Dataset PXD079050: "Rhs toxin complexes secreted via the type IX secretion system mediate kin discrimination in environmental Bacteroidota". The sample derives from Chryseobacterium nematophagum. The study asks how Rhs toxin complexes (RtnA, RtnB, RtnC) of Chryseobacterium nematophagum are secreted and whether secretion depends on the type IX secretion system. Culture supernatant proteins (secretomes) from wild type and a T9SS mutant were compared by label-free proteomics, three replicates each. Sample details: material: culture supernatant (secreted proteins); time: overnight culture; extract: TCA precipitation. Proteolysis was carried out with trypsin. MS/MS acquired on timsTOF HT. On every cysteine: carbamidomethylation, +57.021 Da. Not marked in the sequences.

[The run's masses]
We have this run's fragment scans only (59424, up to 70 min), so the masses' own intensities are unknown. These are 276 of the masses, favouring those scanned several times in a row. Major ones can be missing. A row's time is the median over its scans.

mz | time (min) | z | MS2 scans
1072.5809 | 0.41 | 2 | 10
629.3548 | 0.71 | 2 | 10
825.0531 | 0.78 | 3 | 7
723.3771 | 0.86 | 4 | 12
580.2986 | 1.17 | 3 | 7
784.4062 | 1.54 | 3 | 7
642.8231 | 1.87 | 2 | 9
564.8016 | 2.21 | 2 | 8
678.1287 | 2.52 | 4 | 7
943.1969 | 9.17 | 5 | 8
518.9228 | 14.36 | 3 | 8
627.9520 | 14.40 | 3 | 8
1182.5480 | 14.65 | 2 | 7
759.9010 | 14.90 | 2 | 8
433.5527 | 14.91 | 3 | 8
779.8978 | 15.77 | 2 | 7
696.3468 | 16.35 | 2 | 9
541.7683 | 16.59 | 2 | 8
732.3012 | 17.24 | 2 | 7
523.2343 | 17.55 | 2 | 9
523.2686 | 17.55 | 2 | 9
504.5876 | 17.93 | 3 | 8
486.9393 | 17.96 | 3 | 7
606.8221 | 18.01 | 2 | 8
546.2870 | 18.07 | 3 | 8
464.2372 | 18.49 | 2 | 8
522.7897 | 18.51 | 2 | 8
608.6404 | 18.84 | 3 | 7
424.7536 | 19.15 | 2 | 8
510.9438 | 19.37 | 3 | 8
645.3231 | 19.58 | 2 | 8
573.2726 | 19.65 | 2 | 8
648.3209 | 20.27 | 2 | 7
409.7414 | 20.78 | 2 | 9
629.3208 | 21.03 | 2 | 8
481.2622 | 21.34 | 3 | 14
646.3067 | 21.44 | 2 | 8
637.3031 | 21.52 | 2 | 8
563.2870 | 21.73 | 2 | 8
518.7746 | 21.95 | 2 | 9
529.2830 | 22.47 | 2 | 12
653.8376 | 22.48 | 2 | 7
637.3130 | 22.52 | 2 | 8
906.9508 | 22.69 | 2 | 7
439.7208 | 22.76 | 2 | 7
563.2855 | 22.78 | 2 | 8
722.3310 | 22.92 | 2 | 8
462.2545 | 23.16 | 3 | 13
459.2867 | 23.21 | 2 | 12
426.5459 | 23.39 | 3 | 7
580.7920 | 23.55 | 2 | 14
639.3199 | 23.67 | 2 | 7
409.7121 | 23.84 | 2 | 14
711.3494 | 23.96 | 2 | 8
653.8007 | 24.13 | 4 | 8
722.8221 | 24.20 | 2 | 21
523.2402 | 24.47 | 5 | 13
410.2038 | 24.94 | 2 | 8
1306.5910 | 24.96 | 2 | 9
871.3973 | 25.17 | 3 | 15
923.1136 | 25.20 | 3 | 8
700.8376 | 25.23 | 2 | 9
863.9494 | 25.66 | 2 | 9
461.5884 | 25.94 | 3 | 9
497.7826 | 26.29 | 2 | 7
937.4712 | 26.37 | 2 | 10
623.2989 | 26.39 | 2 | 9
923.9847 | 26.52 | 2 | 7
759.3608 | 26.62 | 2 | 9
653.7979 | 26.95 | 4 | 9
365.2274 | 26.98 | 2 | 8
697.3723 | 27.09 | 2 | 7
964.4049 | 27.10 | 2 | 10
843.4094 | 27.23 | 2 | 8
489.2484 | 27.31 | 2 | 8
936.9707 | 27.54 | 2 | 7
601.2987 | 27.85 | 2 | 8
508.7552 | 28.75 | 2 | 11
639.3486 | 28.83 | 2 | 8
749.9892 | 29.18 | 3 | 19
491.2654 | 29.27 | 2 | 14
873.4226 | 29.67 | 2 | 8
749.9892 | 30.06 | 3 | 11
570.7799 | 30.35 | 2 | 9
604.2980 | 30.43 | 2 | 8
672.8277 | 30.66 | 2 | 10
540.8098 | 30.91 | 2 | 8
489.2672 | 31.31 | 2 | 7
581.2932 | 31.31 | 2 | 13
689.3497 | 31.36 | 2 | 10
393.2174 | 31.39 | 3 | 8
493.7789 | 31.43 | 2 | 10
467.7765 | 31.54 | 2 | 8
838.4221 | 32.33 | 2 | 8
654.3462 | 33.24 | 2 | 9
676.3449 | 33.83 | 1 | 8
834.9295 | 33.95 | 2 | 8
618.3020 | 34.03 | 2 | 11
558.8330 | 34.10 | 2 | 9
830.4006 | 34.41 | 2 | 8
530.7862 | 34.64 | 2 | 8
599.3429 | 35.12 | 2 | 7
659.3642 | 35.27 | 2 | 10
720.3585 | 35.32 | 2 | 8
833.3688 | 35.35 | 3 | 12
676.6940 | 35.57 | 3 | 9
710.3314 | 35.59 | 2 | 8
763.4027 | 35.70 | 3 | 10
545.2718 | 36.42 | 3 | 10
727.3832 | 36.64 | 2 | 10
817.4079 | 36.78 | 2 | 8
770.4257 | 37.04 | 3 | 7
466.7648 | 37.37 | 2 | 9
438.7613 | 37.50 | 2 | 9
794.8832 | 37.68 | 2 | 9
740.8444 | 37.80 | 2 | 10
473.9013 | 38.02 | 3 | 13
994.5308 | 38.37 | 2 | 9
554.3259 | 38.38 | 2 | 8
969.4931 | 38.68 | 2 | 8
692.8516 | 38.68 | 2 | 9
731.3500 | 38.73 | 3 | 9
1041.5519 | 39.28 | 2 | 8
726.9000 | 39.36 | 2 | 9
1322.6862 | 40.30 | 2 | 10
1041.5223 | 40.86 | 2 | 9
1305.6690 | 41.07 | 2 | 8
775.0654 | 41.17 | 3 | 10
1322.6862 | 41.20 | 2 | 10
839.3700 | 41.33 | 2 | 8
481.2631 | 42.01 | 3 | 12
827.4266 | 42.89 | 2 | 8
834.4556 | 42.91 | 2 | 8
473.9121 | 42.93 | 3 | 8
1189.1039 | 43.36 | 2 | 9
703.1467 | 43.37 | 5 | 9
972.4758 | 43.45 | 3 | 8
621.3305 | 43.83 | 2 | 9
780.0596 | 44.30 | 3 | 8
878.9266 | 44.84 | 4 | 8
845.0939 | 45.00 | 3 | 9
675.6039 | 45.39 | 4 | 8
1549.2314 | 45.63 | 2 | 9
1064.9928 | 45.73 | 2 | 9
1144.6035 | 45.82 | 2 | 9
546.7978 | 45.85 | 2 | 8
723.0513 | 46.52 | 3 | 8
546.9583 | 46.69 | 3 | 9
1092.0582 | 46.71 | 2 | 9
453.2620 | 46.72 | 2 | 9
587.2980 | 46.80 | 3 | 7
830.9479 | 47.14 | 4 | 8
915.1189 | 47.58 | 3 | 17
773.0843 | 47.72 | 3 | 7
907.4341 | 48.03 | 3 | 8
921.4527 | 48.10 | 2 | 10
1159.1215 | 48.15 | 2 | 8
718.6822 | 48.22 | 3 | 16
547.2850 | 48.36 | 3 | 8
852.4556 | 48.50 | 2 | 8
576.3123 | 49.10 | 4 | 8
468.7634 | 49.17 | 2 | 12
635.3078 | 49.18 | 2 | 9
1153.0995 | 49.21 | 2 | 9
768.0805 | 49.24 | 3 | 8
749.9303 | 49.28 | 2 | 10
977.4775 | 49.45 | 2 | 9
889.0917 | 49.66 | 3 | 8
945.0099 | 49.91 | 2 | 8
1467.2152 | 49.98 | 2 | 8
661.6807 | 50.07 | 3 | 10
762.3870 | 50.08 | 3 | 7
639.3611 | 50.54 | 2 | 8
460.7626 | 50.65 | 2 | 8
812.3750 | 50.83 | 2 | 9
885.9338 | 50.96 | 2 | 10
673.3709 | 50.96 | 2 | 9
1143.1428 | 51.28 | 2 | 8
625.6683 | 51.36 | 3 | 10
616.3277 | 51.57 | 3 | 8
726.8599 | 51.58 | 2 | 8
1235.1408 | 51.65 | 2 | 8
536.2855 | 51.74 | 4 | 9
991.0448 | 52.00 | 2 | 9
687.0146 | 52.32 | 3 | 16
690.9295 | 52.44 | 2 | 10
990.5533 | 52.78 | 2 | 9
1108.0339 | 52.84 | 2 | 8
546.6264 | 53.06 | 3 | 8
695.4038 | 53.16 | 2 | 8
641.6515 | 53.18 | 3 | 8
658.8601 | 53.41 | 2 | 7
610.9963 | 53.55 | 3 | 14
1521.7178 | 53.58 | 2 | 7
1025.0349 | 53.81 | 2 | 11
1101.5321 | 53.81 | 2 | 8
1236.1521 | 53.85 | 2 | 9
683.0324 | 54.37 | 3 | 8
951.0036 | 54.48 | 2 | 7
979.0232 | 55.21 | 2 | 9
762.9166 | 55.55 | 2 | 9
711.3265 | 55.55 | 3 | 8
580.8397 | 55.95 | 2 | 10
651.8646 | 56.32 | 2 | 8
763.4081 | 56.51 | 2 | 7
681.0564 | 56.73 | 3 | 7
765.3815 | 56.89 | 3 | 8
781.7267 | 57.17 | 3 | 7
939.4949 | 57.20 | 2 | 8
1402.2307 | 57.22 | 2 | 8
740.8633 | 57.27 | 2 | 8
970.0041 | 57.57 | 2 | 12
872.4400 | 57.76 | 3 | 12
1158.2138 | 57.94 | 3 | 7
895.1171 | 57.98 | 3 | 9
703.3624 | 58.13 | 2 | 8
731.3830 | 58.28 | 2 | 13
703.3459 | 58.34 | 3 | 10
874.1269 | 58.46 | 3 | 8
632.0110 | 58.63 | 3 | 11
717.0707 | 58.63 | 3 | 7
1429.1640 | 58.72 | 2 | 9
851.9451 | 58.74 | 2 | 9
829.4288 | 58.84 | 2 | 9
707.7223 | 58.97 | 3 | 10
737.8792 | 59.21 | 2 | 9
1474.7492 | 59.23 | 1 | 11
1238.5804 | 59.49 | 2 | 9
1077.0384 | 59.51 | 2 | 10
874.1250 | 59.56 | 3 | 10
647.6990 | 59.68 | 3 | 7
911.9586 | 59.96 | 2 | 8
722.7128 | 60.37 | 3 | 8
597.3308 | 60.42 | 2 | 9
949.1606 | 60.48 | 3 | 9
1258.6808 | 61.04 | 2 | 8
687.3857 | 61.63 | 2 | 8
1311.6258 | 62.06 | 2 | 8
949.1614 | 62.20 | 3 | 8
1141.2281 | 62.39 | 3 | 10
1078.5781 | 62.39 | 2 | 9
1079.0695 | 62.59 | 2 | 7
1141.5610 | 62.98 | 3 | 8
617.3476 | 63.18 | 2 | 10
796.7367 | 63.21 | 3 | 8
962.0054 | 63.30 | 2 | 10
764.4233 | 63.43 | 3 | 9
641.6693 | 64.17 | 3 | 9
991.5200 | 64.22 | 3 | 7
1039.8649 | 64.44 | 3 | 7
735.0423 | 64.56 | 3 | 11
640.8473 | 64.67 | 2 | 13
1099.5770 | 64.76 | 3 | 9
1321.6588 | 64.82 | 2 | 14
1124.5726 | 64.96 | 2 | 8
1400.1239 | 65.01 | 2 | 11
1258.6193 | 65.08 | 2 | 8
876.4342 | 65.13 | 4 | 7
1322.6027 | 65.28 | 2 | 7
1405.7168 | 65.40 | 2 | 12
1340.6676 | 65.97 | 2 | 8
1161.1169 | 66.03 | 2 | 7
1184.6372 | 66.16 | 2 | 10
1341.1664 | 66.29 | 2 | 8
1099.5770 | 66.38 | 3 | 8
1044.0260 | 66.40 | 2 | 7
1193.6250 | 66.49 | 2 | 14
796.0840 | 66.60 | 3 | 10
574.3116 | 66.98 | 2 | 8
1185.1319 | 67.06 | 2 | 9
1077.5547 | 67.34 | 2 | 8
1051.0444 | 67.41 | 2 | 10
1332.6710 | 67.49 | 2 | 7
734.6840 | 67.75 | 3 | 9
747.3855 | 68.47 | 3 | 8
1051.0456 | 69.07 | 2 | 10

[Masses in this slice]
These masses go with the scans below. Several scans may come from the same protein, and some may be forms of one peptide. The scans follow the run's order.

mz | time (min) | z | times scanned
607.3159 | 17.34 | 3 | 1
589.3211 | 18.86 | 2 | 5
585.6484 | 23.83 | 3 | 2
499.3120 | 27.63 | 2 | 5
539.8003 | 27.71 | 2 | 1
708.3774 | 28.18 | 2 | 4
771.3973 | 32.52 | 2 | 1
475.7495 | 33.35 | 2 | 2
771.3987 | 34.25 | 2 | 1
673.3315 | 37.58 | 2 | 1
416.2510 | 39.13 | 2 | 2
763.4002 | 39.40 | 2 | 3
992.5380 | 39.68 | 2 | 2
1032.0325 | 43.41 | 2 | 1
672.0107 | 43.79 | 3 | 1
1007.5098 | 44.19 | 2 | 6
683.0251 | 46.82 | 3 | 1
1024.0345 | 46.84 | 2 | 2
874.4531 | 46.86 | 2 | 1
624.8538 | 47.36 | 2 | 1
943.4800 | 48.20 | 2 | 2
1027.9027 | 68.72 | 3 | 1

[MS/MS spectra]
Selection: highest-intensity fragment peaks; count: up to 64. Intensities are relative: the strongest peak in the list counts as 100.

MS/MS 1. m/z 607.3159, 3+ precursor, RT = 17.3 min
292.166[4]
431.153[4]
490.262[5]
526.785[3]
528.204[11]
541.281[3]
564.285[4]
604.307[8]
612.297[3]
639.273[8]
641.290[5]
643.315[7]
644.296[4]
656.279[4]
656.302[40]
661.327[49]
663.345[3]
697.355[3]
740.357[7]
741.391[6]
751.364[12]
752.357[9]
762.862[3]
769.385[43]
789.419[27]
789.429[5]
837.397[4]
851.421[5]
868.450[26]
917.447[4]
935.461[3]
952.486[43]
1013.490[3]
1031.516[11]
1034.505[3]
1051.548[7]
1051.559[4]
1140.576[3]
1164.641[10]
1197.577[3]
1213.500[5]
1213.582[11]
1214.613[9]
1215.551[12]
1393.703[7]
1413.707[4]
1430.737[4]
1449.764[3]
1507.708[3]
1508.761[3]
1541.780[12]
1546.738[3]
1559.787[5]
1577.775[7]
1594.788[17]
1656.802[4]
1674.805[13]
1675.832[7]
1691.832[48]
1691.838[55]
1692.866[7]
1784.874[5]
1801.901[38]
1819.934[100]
First choice: KPSNNDIVYKGNTQNK (prob. 99%)
Interpreted peaks: 292.166: int(YK), 431.153: int(SNND), 490.262: y4+, 528.204: int(PSNND), 541.281: b5+, 604.307: y5+, 639.273: b6-NH3+, 641.290: int(PSNNDI), 643.315: y6-H2O+, 644.296: y6-NH3+, 656.302: b6+, 661.327: y6+, 697.355: y12++, 741.391: a7+, 751.364: b7-H2O+, 752.357: b7-NH3+, 769.385: b7+, 789.419: y7+, 851.421: b8-NH3+, 868.450: b8+, 935.461: y8-NH3+, 952.486: y8+, 1013.490: b9-H2O+, 1031.516: b9+, 1051.548: y9+, 1164.641: y10+, 1393.703: y12+, 1413.707: b13-H2O+, 1541.780: b14-H2O+, 1559.787: b14+, 1577.775: y14-NH3+, 1594.788: y14+, 1656.802: b15-NH3+, 1674.805: y15-NH3+, 1691.832: y15+, 1819.934: precursor+

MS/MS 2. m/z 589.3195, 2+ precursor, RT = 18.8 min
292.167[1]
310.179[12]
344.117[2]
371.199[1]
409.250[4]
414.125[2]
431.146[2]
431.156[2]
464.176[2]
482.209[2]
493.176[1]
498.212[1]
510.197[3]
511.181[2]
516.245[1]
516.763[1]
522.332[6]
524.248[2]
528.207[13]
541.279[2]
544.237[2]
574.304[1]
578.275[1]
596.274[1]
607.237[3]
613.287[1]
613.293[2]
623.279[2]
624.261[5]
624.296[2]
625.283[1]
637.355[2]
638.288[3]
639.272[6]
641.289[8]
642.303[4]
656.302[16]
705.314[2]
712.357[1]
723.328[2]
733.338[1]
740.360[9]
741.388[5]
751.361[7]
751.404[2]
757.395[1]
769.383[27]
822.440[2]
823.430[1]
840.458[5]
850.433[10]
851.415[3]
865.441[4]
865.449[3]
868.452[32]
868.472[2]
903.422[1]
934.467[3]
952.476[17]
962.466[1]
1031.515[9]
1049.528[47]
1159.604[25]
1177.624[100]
Relative to scan 1, the neutral mass is about 642.30 Da lighter. Shared peaks include scan 1's b5+, b6+, b7+, b8+ and b9+. Shifted by that mass: scan 1's y8+ to 310.179 (y2+ here), y9+ to 409.250 (y3+ here), y10+ to 522.332 (y4+ here), y12+ to 751.404 (y6+ here), y14+ to 952.476 (y8+ here).
First choice: KPSNNDIVYK (prob. 99%)
Interpreted peaks: 292.167: y2-H2O+, 310.179: y2+, 409.250: y3+, 431.156: int(SNND), 516.763: y9-NH3++, 522.332: y4+, 524.248: b5-NH3+, 528.207: int(PSNND), 541.279: b5+, 637.355: y5+, 638.288: b6-H2O+, 639.272: b6-NH3+, 641.289: int(PSNNDI), 656.302: b6+, 741.388: a7+, 751.361: b7-H2O+, 751.404: y6+, 769.383: b7+, 840.458: a8+, 850.433: b8-H2O+, 851.415: b8-NH3+, 865.441: y7+, 868.452: b8+, 934.467: y8-H2O+, 952.476: y8+, 1031.515: b9+, 1049.528: y9+, 1177.624: precursor+

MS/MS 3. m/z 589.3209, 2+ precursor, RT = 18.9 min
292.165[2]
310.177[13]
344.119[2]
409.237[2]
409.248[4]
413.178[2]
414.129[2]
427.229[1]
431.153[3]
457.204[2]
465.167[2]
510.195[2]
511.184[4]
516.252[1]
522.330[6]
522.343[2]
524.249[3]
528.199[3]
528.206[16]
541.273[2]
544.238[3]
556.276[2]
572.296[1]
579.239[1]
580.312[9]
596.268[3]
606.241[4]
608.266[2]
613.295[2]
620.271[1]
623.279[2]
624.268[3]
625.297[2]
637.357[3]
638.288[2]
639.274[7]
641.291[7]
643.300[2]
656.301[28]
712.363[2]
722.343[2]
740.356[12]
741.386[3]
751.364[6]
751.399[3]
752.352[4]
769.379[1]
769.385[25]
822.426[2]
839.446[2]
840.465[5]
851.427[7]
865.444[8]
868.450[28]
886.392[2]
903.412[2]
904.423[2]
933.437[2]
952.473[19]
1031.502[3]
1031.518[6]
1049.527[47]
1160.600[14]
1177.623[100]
The same precursor as scan 2 and at about the same time. The peaks in common include that scan's y2+, y3+, y4+, y5+, y6+, y7+, y8+ and y9+.
First choice: KPSNNDIVYK (prob. 99%)
Interpreted peaks: 292.165: y2-H2O+, 310.177: y2+, 344.119: int(NND), 409.248: y3+, 413.178: int(PSNN), 427.229: b4+, 431.153: int(SNND), 457.204: int(NNDI), 522.330: y4+, 524.249: b5-NH3+, 528.206: int(PSNND), 541.273: b5+, 580.312: precursor-H2O++, 637.357: y5+, 638.288: b6-H2O+, 639.274: b6-NH3+, 641.291: int(PSNNDI), 656.301: b6+, 741.386: a7+, 751.399: y6+, 752.352: b7-NH3+, 769.385: b7+, 840.465: a8+, 851.427: b8-NH3+, 865.444: y7+, 868.450: b8+, 952.473: y8+, 1031.518: b9+, 1049.527: y9+, 1177.623: precursor+

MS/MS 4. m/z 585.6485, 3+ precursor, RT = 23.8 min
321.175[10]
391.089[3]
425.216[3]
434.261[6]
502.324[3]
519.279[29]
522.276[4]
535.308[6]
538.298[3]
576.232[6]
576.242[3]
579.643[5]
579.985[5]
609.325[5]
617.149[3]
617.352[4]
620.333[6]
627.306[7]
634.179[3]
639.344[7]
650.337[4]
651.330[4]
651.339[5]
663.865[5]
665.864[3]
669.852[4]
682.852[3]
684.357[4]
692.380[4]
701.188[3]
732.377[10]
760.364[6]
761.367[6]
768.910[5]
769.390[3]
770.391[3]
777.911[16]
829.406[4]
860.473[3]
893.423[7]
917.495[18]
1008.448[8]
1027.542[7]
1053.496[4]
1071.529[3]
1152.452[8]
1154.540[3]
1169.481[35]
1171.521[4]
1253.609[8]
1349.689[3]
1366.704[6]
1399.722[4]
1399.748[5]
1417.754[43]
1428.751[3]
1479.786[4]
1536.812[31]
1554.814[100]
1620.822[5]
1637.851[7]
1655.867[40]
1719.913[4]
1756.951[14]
First choice: VTHSLTAQGKDDLIEK (prob. 99%)
Interpreted peaks: 425.216: b4+, 502.324: y4+, 538.298: b5+, 579.643: precursor-H2O+++, 609.325: y11++, 617.352: y5+, 627.306: b12++, 639.344: b6+, 665.864: y12++, 692.380: b7-H2O+, 732.377: y6+, 768.910: y14-H2O++, 769.390: y14-NH3++, 777.911: y14++, 860.473: y7+, 917.495: y8+, 1027.542: y9-H2O+, 1253.609: b12+, 1366.704: b13+, 1399.748: y13-H2O+, 1417.754: y13+, 1479.786: b14+, 1536.812: y14-H2O+, 1554.814: y14+, 1637.851: y15-H2O+, 1655.867: y15+

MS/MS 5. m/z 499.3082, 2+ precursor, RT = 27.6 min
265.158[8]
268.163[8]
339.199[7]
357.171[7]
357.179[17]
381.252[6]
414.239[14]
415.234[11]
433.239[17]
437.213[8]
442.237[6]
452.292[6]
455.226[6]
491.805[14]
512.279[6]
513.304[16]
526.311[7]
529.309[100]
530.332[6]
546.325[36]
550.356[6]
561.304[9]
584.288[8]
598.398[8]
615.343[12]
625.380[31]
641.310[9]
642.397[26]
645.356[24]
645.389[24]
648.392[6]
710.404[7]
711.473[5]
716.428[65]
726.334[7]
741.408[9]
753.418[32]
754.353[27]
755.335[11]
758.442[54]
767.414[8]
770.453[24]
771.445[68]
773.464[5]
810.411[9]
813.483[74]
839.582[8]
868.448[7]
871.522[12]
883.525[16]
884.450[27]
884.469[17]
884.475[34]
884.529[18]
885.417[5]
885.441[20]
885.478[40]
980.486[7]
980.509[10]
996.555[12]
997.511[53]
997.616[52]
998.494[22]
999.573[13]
First choice: IAPAVLASQK (prob. 99%)
Interpreted peaks: 381.252: int(PAVL), 415.234: y4-H2O+, 433.239: y4+, 452.292: b5+, 546.325: y5+, 645.389: y6+, 716.428: y7+, 813.483: y8+, 884.529: y9+

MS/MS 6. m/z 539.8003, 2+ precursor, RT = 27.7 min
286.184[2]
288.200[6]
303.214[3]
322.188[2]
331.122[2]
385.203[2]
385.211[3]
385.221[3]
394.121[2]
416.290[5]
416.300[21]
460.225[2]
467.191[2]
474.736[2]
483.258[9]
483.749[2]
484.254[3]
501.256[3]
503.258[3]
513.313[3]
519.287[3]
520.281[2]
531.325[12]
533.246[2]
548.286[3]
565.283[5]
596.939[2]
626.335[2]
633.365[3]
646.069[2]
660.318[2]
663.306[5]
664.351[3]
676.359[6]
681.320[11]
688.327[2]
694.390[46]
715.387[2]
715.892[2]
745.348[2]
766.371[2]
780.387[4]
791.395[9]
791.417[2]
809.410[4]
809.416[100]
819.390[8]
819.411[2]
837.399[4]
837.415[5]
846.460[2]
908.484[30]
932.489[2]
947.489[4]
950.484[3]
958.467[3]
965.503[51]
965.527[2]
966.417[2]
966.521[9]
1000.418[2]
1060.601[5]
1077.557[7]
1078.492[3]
First choice: LGVDYDLRK (prob. 99%)
Interpreted peaks: 286.184: y2-NH3+, 303.214: y2+, 385.211: b4+, 385.221: int(DLR), 416.300: y3+, 483.258: y8++, 513.313: y4-H2O+, 531.325: y4+, 548.286: int(YDLR), 663.306: b6+, 694.390: y5+, 809.416: y6+, 908.484: y7+, 932.489: b8+, 947.489: y8-H2O+, 965.503: y8+

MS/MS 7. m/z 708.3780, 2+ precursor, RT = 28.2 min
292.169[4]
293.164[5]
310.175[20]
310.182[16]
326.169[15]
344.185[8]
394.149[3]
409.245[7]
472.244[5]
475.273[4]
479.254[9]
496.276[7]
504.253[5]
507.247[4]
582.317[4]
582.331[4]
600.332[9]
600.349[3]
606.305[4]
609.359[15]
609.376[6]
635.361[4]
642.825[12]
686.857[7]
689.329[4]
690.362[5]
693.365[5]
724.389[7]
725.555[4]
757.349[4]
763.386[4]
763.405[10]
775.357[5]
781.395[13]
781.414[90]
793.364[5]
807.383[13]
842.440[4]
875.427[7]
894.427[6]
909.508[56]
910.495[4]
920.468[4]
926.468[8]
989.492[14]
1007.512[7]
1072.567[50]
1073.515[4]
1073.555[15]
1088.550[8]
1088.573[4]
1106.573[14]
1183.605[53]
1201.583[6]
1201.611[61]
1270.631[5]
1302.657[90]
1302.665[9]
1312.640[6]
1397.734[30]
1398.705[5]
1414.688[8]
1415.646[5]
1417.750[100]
First choice: ITEYKGDLSVYK (prob. 99%)
Interpreted peaks: 310.175: y2+, 326.169: b3-H2O+, 344.185: b3+, 409.245: y3+, 479.254: y4-NH3+, 496.276: y4+, 504.253: b9++, 507.247: b4+, 609.359: y5+, 642.825: y11-H2O++, 724.389: y6+, 763.405: y7-H2O+, 781.414: y7+, 807.383: b7+, 909.508: y8+, 920.468: b8+, 989.492: b9-H2O+, 1007.512: b9+, 1072.567: y9+, 1088.573: b10-H2O+, 1106.573: b10+, 1183.605: y10-H2O+, 1201.611: y10+, 1302.657: y11+

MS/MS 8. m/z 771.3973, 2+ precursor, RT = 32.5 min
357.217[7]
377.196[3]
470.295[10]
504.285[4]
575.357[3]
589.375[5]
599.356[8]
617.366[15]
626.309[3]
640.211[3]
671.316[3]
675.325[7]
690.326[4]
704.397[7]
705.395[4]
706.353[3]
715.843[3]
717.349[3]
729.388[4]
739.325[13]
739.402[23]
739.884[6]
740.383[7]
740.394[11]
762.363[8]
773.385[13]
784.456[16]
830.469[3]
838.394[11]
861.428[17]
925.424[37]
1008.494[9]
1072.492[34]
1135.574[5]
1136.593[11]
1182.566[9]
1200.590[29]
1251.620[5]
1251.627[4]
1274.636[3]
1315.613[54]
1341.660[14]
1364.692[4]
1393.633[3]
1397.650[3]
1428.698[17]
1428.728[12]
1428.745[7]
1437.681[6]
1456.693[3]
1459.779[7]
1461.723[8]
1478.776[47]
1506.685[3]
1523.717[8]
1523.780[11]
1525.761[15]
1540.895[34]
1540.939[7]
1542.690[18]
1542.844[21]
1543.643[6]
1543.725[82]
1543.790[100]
First choice: ILDKFSVM(ox)SQAMR (prob. 95%)
Interpreted peaks: 377.196: y3+, 470.295: b4+, 504.285: int(LDKF), 589.375: a5+, 599.356: b5-H2O+, 617.366: b5+, 675.325: b12-H2O++, 704.397: b6+, 705.395: b6+ M+1, 739.325: y6+, 838.394: y7+, 861.428: y8-CH4SO+, 925.424: y8+, 1008.494: y9-CH4SO+, 1072.492: y9+, 1136.593: y10-CH4SO+, 1182.566: y10-H2O+, 1200.590: y10+, 1251.620: y11-CH4SO+, 1315.613: y11+, 1364.692: y12-CH4SO+, 1428.698: y12+

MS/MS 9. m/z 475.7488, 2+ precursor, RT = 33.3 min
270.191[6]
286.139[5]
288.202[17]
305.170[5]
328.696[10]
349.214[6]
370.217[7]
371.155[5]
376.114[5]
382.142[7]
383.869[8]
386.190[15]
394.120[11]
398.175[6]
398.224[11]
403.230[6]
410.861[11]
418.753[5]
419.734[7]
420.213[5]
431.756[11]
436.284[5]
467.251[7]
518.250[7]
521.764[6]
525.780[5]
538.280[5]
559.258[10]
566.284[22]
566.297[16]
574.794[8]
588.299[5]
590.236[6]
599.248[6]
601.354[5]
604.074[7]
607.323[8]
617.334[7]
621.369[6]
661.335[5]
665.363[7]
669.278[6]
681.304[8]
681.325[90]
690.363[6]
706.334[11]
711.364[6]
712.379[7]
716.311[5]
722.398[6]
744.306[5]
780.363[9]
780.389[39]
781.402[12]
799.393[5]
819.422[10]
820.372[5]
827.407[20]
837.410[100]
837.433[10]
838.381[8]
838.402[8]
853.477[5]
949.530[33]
Compared with scan 6, the neutral mass is about 128.10 Da lighter. Moved by the same mass: that scan's y3+ to 288.202 (y2+ here), y4+ to 403.230 (y3+ here), y5+ to 566.297 (y4+ here), y6+ to 681.325 (y5+ here), y7+ to 780.389 (y6+ here).
First choice: LGVDYDLR (prob. 99%)
Interpreted peaks: 270.191: y2-H2O+, 288.202: y2+, 403.230: y3+, 566.297: y4+, 681.325: y5+, 780.389: y6+, 820.372: y7-NH3+, 837.410: y7+

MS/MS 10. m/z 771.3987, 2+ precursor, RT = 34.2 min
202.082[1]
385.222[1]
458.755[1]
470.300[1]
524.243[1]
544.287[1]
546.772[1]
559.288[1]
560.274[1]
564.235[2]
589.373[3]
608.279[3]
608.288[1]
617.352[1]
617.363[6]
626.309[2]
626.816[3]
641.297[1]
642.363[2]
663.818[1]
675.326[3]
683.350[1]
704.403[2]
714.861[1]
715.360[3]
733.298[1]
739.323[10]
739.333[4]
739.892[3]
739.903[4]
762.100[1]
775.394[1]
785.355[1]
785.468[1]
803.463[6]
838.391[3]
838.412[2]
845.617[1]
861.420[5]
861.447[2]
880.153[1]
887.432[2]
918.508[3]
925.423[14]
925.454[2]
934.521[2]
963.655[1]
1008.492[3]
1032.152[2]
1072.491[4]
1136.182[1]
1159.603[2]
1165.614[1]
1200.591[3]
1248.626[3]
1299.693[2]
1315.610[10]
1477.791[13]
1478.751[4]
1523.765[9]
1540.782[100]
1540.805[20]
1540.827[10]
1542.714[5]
The same precursor as scan 8, but 2 min later. A modification may sit on another residue here, which would move the fragments between the two sites. The peaks in common include scan 8's b5+, b6+, y6+, y7+, y8+, y9+, y10+ and y11+.
First choice: ILDKFSVMSQAM(ox)R (prob. 98%)
Interpreted peaks: 458.755: b8-H2O++, 470.300: b4+, 544.287: y5-CH4SO+, 589.373: a5+, 608.279: y5+, 617.363: b5+, 675.326: b12-H2O++, 704.403: b6+, 714.861: y12++, 739.323: y6+, 785.468: b7-H2O+, 803.463: b7+, 838.391: y7+, 861.420: y8-CH4SO+, 925.423: y8+, 934.521: b8+, 1008.492: y9-CH4SO+, 1072.491: y9+, 1200.591: y10+, 1315.610: y11+

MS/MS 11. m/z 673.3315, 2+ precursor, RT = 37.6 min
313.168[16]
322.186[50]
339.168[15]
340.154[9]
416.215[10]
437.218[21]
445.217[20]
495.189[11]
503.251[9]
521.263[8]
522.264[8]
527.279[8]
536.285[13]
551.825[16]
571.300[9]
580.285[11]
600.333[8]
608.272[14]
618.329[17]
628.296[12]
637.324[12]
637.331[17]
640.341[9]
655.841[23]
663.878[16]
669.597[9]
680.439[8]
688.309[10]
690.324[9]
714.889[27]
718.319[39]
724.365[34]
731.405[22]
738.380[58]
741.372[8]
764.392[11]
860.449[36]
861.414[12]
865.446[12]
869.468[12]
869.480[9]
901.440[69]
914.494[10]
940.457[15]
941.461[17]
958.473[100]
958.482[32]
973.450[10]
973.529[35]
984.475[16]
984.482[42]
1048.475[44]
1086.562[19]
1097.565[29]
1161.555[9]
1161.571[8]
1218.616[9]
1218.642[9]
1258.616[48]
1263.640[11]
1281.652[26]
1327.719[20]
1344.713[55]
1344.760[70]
First choice: SPIM(ox)YTSFVER (prob. 99%)
Interpreted peaks: 445.217: b4+, 608.272: b5+, 637.331: y5+, 738.380: y6+, 901.440: y7+, 984.482: y8-CH4SO+, 1048.475: y8+, 1097.565: y9-CH4SO+, 1161.555: y9+, 1258.616: y10+

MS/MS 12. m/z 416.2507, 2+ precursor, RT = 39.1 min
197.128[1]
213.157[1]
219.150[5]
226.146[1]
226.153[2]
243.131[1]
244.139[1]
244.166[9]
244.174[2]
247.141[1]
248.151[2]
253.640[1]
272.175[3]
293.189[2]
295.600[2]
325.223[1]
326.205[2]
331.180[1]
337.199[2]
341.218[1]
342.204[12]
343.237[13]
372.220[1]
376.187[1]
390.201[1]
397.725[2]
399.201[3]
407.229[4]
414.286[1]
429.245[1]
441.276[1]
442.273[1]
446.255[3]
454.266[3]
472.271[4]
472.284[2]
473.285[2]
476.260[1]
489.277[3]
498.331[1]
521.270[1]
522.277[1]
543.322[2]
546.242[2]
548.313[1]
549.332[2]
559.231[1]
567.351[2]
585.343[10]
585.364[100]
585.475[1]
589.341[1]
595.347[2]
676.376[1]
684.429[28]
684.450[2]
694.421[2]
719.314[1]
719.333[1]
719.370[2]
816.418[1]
First choice: FVLEVPK (prob. 99%)
Interpreted peaks: 197.128: int(VP), 219.150: a2+, 244.166: y2+, 247.141: b2+, 293.189: y5++, 325.223: y3-H2O+, 326.205: y3-NH3+, 342.204: int(VLE), 343.237: y3+, 441.276: int(VLEV), 454.266: y4-H2O+, 472.271: y4+, 489.277: b4+, 567.351: y5-H2O+, 585.364: y5+, 684.429: y6+

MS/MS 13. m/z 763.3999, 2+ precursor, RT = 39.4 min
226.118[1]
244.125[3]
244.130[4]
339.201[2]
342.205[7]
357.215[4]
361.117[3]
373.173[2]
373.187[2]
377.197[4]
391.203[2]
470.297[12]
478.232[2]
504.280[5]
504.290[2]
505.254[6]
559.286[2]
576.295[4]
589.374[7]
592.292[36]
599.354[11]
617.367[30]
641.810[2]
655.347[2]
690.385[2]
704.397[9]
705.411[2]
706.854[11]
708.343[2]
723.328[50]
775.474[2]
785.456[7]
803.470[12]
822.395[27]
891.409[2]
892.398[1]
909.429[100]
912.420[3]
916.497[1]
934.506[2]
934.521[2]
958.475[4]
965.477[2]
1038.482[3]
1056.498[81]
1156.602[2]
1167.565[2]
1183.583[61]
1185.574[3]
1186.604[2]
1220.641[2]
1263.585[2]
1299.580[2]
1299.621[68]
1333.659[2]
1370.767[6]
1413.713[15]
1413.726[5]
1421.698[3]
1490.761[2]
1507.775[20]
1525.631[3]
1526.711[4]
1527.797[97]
Against scan 8, this peptide measures about 15.99 Da lighter. Shared peaks include that scan's b4+, b5+, b6+ and y3+. Shifted by that mass: scan 8's y6+ to 723.328, y7+ to 822.395, y8+ to 909.429, y9+ to 1056.498, y11+ to 1299.621.
First choice: ILDKFSVMSQAMR (prob. 99%)
Interpreted peaks: 244.130: int(DK), 342.205: b3+, 357.215: int(LDK), 377.197: y3+, 470.297: b4+, 478.232: int(DKFS), 504.280: int(LDKF), 505.254: y4+, 589.374: a5+, 592.292: y5+, 599.354: b5-H2O+, 617.367: b5+, 641.810: y11-NH3++, 704.397: b6+, 706.854: y12++, 723.328: y6+, 775.474: a7+, 785.456: b7-H2O+, 803.470: b7+, 822.395: y7+, 891.409: y8-H2O+, 892.398: y8-NH3+, 909.429: y8+, 916.497: b8-H2O+, 934.506: b8+, 1038.482: y9-H2O+, 1056.498: y9+, 1167.565: y10-NH3+, 1220.641: b11+, 1299.621: y11+, 1333.659: b12-H2O+

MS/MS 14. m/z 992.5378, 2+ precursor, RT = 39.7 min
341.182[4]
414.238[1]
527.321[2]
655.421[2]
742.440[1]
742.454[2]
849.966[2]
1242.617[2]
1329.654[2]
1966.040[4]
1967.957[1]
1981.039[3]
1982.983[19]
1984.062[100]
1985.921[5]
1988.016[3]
First choice: IGDKLKSPIMYTSFVER (prob. 90%)
Interpreted peaks: 414.238: b4+, 527.321: b5+, 655.421: b6+, 742.440: b7+, 849.966: y14++, 1242.617: y10+, 1329.654: y11+, 1984.062: precursor+

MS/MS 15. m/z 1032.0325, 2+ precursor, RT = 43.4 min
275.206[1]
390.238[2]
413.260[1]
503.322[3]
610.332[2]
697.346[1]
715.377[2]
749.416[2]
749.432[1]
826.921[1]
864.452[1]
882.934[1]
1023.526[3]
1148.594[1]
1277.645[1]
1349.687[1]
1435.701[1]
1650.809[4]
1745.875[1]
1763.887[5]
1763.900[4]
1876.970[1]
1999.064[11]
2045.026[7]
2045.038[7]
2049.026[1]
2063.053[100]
First choice: WLITNSAEGGGLDM(ox)VIDKK (prob. 99%)
Interpreted peaks: 275.206: y2+, 390.238: y3+, 413.260: b3+, 503.322: y4+, 610.332: b5-H2O+, 715.377: b6+, 749.416: y6+, 864.452: y7+, 1023.526: precursor-NH3++, 1148.594: y11+, 1277.645: y12+, 1435.701: y14+, 1650.809: y16+, 1745.875: y17-H2O+, 1763.887: y17+, 1876.970: y18+, 2063.053: precursor+

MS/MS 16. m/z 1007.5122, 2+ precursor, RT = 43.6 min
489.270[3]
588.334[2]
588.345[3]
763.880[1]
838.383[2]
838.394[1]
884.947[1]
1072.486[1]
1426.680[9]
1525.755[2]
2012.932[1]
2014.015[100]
Relative to scan 12, the neutral mass is about 1182.52 Da heavier. The peaks in common include that scan's b4+. Shifted by that mass: scan 12's y2+ to 1426.680 (y12+ here), y3+ to 1525.755 (y13+ here).
First choice: FVLEVPKEYAPYQGMSR (prob. 90%)
Interpreted peaks: 489.270: b4+, 588.334: b5+, 838.383: y7+, 1072.486: y9+, 1426.680: y12+, 1525.755: y13+, 2014.015: precursor+

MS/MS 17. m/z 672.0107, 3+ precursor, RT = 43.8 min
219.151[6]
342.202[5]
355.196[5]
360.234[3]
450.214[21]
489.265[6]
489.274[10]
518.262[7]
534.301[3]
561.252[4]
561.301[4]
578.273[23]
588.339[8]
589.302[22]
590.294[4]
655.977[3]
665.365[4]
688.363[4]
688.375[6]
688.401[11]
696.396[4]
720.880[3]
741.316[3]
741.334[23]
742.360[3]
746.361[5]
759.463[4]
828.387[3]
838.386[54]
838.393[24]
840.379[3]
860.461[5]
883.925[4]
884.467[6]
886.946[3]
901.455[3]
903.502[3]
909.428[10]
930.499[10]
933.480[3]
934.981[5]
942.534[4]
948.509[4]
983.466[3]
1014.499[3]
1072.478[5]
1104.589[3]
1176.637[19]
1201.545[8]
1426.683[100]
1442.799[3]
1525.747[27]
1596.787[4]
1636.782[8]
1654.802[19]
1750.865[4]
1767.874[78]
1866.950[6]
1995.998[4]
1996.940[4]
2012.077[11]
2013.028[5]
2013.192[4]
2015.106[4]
The same neutral mass as scan 16, in a different charge state and at about the same time. The peaks in common include that scan's b4+, b5+, y7+, y9+, y12+ and y13+.
First choice: FVLEVPKEYAPYQGMSR (prob. 99%)
Interpreted peaks: 219.151: a2+, 342.202: int(VLE), 355.196: int(PKE), 360.234: b3+, 450.214: y4+, 489.274: b4+, 518.262: int(PKEY), 561.252: y5-NH3+, 578.273: y5+, 588.339: b5+, 589.302: int(PKEYA), 741.334: y6+, 838.386: y7+, 909.428: y8+, 942.534: b8+, 1072.478: y9+, 1176.637: b10+, 1201.545: y10+, 1426.683: y12+, 1525.747: y13+, 1636.782: y14-H2O+, 1654.802: y14+, 1750.865: y15-NH3+, 1767.874: y15+, 1866.950: y16+

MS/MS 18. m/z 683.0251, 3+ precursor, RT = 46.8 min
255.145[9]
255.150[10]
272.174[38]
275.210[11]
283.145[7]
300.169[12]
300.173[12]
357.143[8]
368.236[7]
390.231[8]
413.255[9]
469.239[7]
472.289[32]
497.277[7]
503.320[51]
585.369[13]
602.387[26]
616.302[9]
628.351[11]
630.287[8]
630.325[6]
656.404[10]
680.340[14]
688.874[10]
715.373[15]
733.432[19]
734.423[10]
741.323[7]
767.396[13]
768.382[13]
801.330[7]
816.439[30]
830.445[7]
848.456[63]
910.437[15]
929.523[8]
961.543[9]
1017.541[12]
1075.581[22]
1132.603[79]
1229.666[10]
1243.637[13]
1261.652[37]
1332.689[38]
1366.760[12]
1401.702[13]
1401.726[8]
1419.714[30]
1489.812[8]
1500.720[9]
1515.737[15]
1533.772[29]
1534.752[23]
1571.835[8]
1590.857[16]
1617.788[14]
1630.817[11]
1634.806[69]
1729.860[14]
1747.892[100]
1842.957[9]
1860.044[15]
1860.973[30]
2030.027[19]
Against scan 15, the neutral mass is about 16.00 Da lighter. Shared peaks include that scan's b3+, b6+, y2+, y3+ and y4+. Moved by the same mass: that scan's y6+ to 733.432, y7+ to 848.456, y11+ to 1132.603, y12+ to 1261.652, y14+ to 1419.714.
First choice: WLITNSAEGGGLDMVIDKK (prob. 99%)
Interpreted peaks: 272.174: a2+, 275.210: y2+, 300.169: b2+, 390.231: y3+, 413.255: b3+, 503.320: y4+, 585.369: y5-NH3+, 602.387: y5+, 628.351: b5+, 715.373: b6+, 733.432: y6+, 767.396: y15++, 830.445: y7-H2O+, 848.456: y7+, 961.543: y8+, 1075.581: y10+, 1132.603: y11+, 1243.637: y12-H2O+, 1261.652: y12+, 1332.689: y13+, 1401.702: y14-H2O+, 1419.714: y14+, 1515.737: y15-H2O+, 1533.772: y15+, 1617.788: y16-NH3+, 1634.806: y16+, 1729.860: y17-H2O+, 1747.892: y17+, 1842.957: y18-H2O+, 1860.973: y18+

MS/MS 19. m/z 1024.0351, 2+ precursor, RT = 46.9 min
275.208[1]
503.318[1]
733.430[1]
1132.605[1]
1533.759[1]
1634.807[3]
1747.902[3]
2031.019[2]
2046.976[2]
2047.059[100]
Same neutral mass as scan 18, in a different charge state and at about the same time. The peaks in common include scan 18's y2+, y4+, y6+, y11+, y15+, y16+ and y17+.
First choice: WLITNSAEGGGLDMVIDKK (prob. 90%)
Interpreted peaks: 275.208: y2+, 503.318: y4+, 733.430: y6+, 1132.605: y11+, 1533.759: y15+, 1634.807: y16+, 1747.902: y17+, 2047.059: precursor+

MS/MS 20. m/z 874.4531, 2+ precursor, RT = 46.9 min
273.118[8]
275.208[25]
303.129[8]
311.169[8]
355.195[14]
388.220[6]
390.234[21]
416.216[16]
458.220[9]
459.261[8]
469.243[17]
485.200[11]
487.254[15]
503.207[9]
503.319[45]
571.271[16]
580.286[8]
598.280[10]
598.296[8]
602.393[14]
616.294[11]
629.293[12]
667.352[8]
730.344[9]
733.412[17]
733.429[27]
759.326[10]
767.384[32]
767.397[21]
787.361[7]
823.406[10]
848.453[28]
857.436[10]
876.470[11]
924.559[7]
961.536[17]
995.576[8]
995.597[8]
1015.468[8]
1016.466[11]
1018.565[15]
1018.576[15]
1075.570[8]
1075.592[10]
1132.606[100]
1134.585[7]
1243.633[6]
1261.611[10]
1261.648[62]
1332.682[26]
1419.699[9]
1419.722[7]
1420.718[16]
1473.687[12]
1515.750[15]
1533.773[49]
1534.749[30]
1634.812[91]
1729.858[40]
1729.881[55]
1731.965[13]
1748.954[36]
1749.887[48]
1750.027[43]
Against scan 18, the neutral mass is about 299.16 Da lighter. Recurring here: that scan's y10+, y11+, y12+, y13+, y14+, y15+, y15++ and y16+. Shifted by that mass: that scan's b6+ to 416.216 (b4+ here).
First choice: ITNSAEGGGLDMVIDKK (prob. 99%)
Interpreted peaks: 273.118: int(NSA), 275.208: y2+, 303.129: int(TNS), 311.169: b3-H2O+, 388.220: a4+, 390.234: y3+, 416.216: b4+, 459.261: a5+, 469.243: b5-H2O+, 487.254: b5+, 503.319: y4+, 598.280: b6-H2O+, 602.393: y5+, 616.294: b6+, 730.344: b8+, 733.429: y6+, 767.384: y15++, 787.361: b9+, 848.453: y7+, 961.536: y8+, 1015.468: b11+, 1018.565: y9+, 1075.592: y10+, 1132.606: y11+, 1243.633: y12-H2O+, 1261.648: y12+, 1332.682: y13+, 1419.722: y14+, 1473.687: b15+, 1515.750: y15-H2O+, 1533.773: y15+, 1634.812: y16+

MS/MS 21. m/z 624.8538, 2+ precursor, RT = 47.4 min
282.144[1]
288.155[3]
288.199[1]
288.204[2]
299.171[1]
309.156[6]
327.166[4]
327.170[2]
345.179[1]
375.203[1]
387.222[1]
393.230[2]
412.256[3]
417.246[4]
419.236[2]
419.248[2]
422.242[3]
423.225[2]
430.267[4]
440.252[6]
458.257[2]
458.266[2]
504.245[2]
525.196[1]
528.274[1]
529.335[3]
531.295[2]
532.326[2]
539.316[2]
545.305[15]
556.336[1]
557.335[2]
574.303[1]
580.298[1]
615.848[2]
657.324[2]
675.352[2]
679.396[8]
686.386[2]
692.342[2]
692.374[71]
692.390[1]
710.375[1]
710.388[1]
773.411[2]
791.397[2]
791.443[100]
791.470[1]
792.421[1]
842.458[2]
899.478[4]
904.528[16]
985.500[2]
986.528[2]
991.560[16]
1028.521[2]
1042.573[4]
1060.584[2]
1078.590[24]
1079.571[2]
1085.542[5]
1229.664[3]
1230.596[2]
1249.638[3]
First choice: GLSSIVFQEIR (prob. 99%)
Interpreted peaks: 288.155: int(LSS), 288.204: y2+, 327.166: b4-H2O+, 345.179: b4+, 375.203: int(VFQ), 387.222: y6-H2O++, 417.246: y3+, 440.252: b5-H2O+, 504.245: int(VFQE), 528.274: y4-NH3+, 529.335: a6+, 539.316: b6-H2O+, 545.305: y4+, 557.335: b6+, 615.848: precursor-H2O++, 675.352: y5-NH3+, 686.386: b7-H2O+, 692.374: y5+, 791.443: y6+, 904.528: y7+, 991.560: y8+, 1060.584: y9-H2O+, 1078.590: y9+

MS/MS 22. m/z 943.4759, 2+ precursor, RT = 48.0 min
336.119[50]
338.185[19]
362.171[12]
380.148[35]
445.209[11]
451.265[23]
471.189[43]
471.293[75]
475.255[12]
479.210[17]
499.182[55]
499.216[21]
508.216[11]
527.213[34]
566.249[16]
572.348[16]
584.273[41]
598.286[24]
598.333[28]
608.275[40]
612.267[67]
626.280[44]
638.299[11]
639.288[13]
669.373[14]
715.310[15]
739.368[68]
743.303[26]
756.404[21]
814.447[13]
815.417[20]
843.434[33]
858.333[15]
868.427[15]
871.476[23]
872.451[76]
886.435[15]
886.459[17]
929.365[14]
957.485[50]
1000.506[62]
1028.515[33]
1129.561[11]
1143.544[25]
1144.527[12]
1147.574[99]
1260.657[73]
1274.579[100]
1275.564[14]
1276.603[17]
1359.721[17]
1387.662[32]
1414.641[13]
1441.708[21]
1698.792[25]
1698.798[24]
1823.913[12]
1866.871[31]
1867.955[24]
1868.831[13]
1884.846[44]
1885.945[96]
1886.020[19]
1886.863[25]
First choice: TYDFVLFQGQ(deam)NTPVQK (prob. 50%) / TYDFVLFQGQN(deam)TPVQK (prob. 35%) / TYDFVLFQ(deam)GQNTPVQK (prob. 5%)
Positional isomers that this scan does not fully resolve.
Interpreted peaks (first sequence): 362.171: int(DFV), 380.148: b3+, 471.293: y4+, 475.255: int(DFVL), 499.216: a4+, 527.213: b4+, 572.348: y5+, 598.286: a5+, 608.275: b5-H2O+, 626.280: b5+, 739.368: b6+, 815.417: y7+, 868.427: b7-H2O+, 872.451: y8+, 886.435: b7+, 1000.506: y9+, 1129.561: y10-H2O+, 1147.574: y10+, 1260.657: y11+, 1359.721: y12+, 1885.945: precursor+

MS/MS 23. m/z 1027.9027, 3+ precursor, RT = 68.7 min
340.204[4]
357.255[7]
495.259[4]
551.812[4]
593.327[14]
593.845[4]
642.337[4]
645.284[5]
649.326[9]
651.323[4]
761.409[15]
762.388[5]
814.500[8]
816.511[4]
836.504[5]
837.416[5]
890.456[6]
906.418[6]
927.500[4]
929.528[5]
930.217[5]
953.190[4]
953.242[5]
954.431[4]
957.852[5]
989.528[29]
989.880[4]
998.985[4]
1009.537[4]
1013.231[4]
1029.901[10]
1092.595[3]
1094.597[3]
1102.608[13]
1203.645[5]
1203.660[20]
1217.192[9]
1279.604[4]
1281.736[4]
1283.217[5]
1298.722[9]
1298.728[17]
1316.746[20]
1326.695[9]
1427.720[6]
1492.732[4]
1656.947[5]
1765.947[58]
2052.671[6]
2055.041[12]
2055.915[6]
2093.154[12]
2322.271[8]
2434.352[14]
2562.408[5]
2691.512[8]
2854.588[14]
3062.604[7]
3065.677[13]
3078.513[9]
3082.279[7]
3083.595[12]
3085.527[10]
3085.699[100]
First choice: DIYKEIQVLTLPQLTSFYDSEIKPLK (prob. 99%)
Interpreted peaks: 357.255: y3+, 495.259: b8++, 551.812: b9++, 593.327: b10-H2O++, 649.326: b5+, 762.388: b6+, 814.500: y7+, 890.456: b7+, 929.528: y8+, 989.528: b8+, 1092.595: y9+, 1102.608: b9+, 1203.660: b10+, 1217.192: y21++, 1298.728: b11-H2O+, 1316.746: b11+, 1326.695: y11+, 1427.720: y12+, 1765.947: y15+, 2093.154: y18+, 2562.408: y22+

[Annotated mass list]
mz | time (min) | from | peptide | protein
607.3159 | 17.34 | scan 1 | KPSNNDIVYKGNTQNK | Alkyl hydroperoxide reductase (A0A3M7LCQ6)
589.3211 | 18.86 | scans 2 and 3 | KPSNNDIVYK | Alkyl hydroperoxide reductase (A0A3M7LCQ6)
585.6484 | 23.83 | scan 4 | VTHSLTAQGKDDLIEK | Alkyl hydroperoxide reductase (A0A3M7LCQ6)
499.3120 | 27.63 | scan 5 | IAPAVLASQK | Alkyl hydroperoxide reductase (A0A3M7LCQ6)
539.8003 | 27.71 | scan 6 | LGVDYDLRK | Insulinase family protein (A0A3M7LG34)
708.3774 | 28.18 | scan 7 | ITEYKGDLSVYK | Alkyl hydroperoxide reductase (A0A3M7LCQ6)
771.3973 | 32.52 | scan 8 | ILDKFSVM(ox)SQAMR | Alkyl hydroperoxide reductase (A0A3M7LCQ6)
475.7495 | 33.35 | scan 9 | LGVDYDLR | Insulinase family protein (A0A3M7LG34)
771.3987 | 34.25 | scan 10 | ILDKFSVMSQAM(ox)R | Alkyl hydroperoxide reductase (A0A3M7LCQ6)
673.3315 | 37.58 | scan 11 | SPIM(ox)YTSFVER | Alkyl hydroperoxide reductase (A0A3M7LCQ6)
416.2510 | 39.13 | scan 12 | FVLEVPK | Alkyl hydroperoxide reductase (A0A3M7LCQ6)
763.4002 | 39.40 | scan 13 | ILDKFSVMSQAMR | Alkyl hydroperoxide reductase (A0A3M7LCQ6)
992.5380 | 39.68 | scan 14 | IGDKLKSPIMYTSFVER | Alkyl hydroperoxide reductase (A0A3M7LCQ6)
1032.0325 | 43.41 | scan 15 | WLITNSAEGGGLDM(ox)VIDKK | Alkyl hydroperoxide reductase (A0A3M7LCQ6)
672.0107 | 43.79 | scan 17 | FVLEVPKEYAPYQGMSR | Alkyl hydroperoxide reductase (A0A3M7LCQ6)
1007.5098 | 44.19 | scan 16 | FVLEVPKEYAPYQGMSR | Alkyl hydroperoxide reductase (A0A3M7LCQ6)
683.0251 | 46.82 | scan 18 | WLITNSAEGGGLDMVIDKK | Alkyl hydroperoxide reductase (A0A3M7LCQ6)
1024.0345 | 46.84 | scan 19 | WLITNSAEGGGLDMVIDKK | Alkyl hydroperoxide reductase (A0A3M7LCQ6)
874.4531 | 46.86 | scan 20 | ITNSAEGGGLDMVIDKK | Alkyl hydroperoxide reductase (A0A3M7LCQ6)
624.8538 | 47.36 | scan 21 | GLSSIVFQEIR | Insulinase family protein (A0A3M7LG34)
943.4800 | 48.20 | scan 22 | TYDFVLFQGQ(deam)NTPVQK (site uncertain) | Alkyl hydroperoxide reductase (A0A3M7LCQ6)
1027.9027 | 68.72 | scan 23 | DIYKEIQVLTLPQLTSFYDSEIKPLK | Insulinase family protein (A0A3M7LG34)

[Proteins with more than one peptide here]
- Scans 1, 2, 3, 4, 5, 7, 8, 10, 11, 12, 13, 14, 15, 16, 17, 18, 19, 20 and 22: 13 peptides of Alkyl hydroperoxide reductase (D1632_09665, A0A3M7LCQ6). These scans cover residues 36-51, 60-95, 105-120, 132-144 and 257-311 of its 449 residues.
- Scans 6, 9, 21 and 23: 4 peptides of Insulinase family protein (D1632_00705, A0A3M7LG34). These scans cover residues 804-814 and 902-936 of its 970 residues.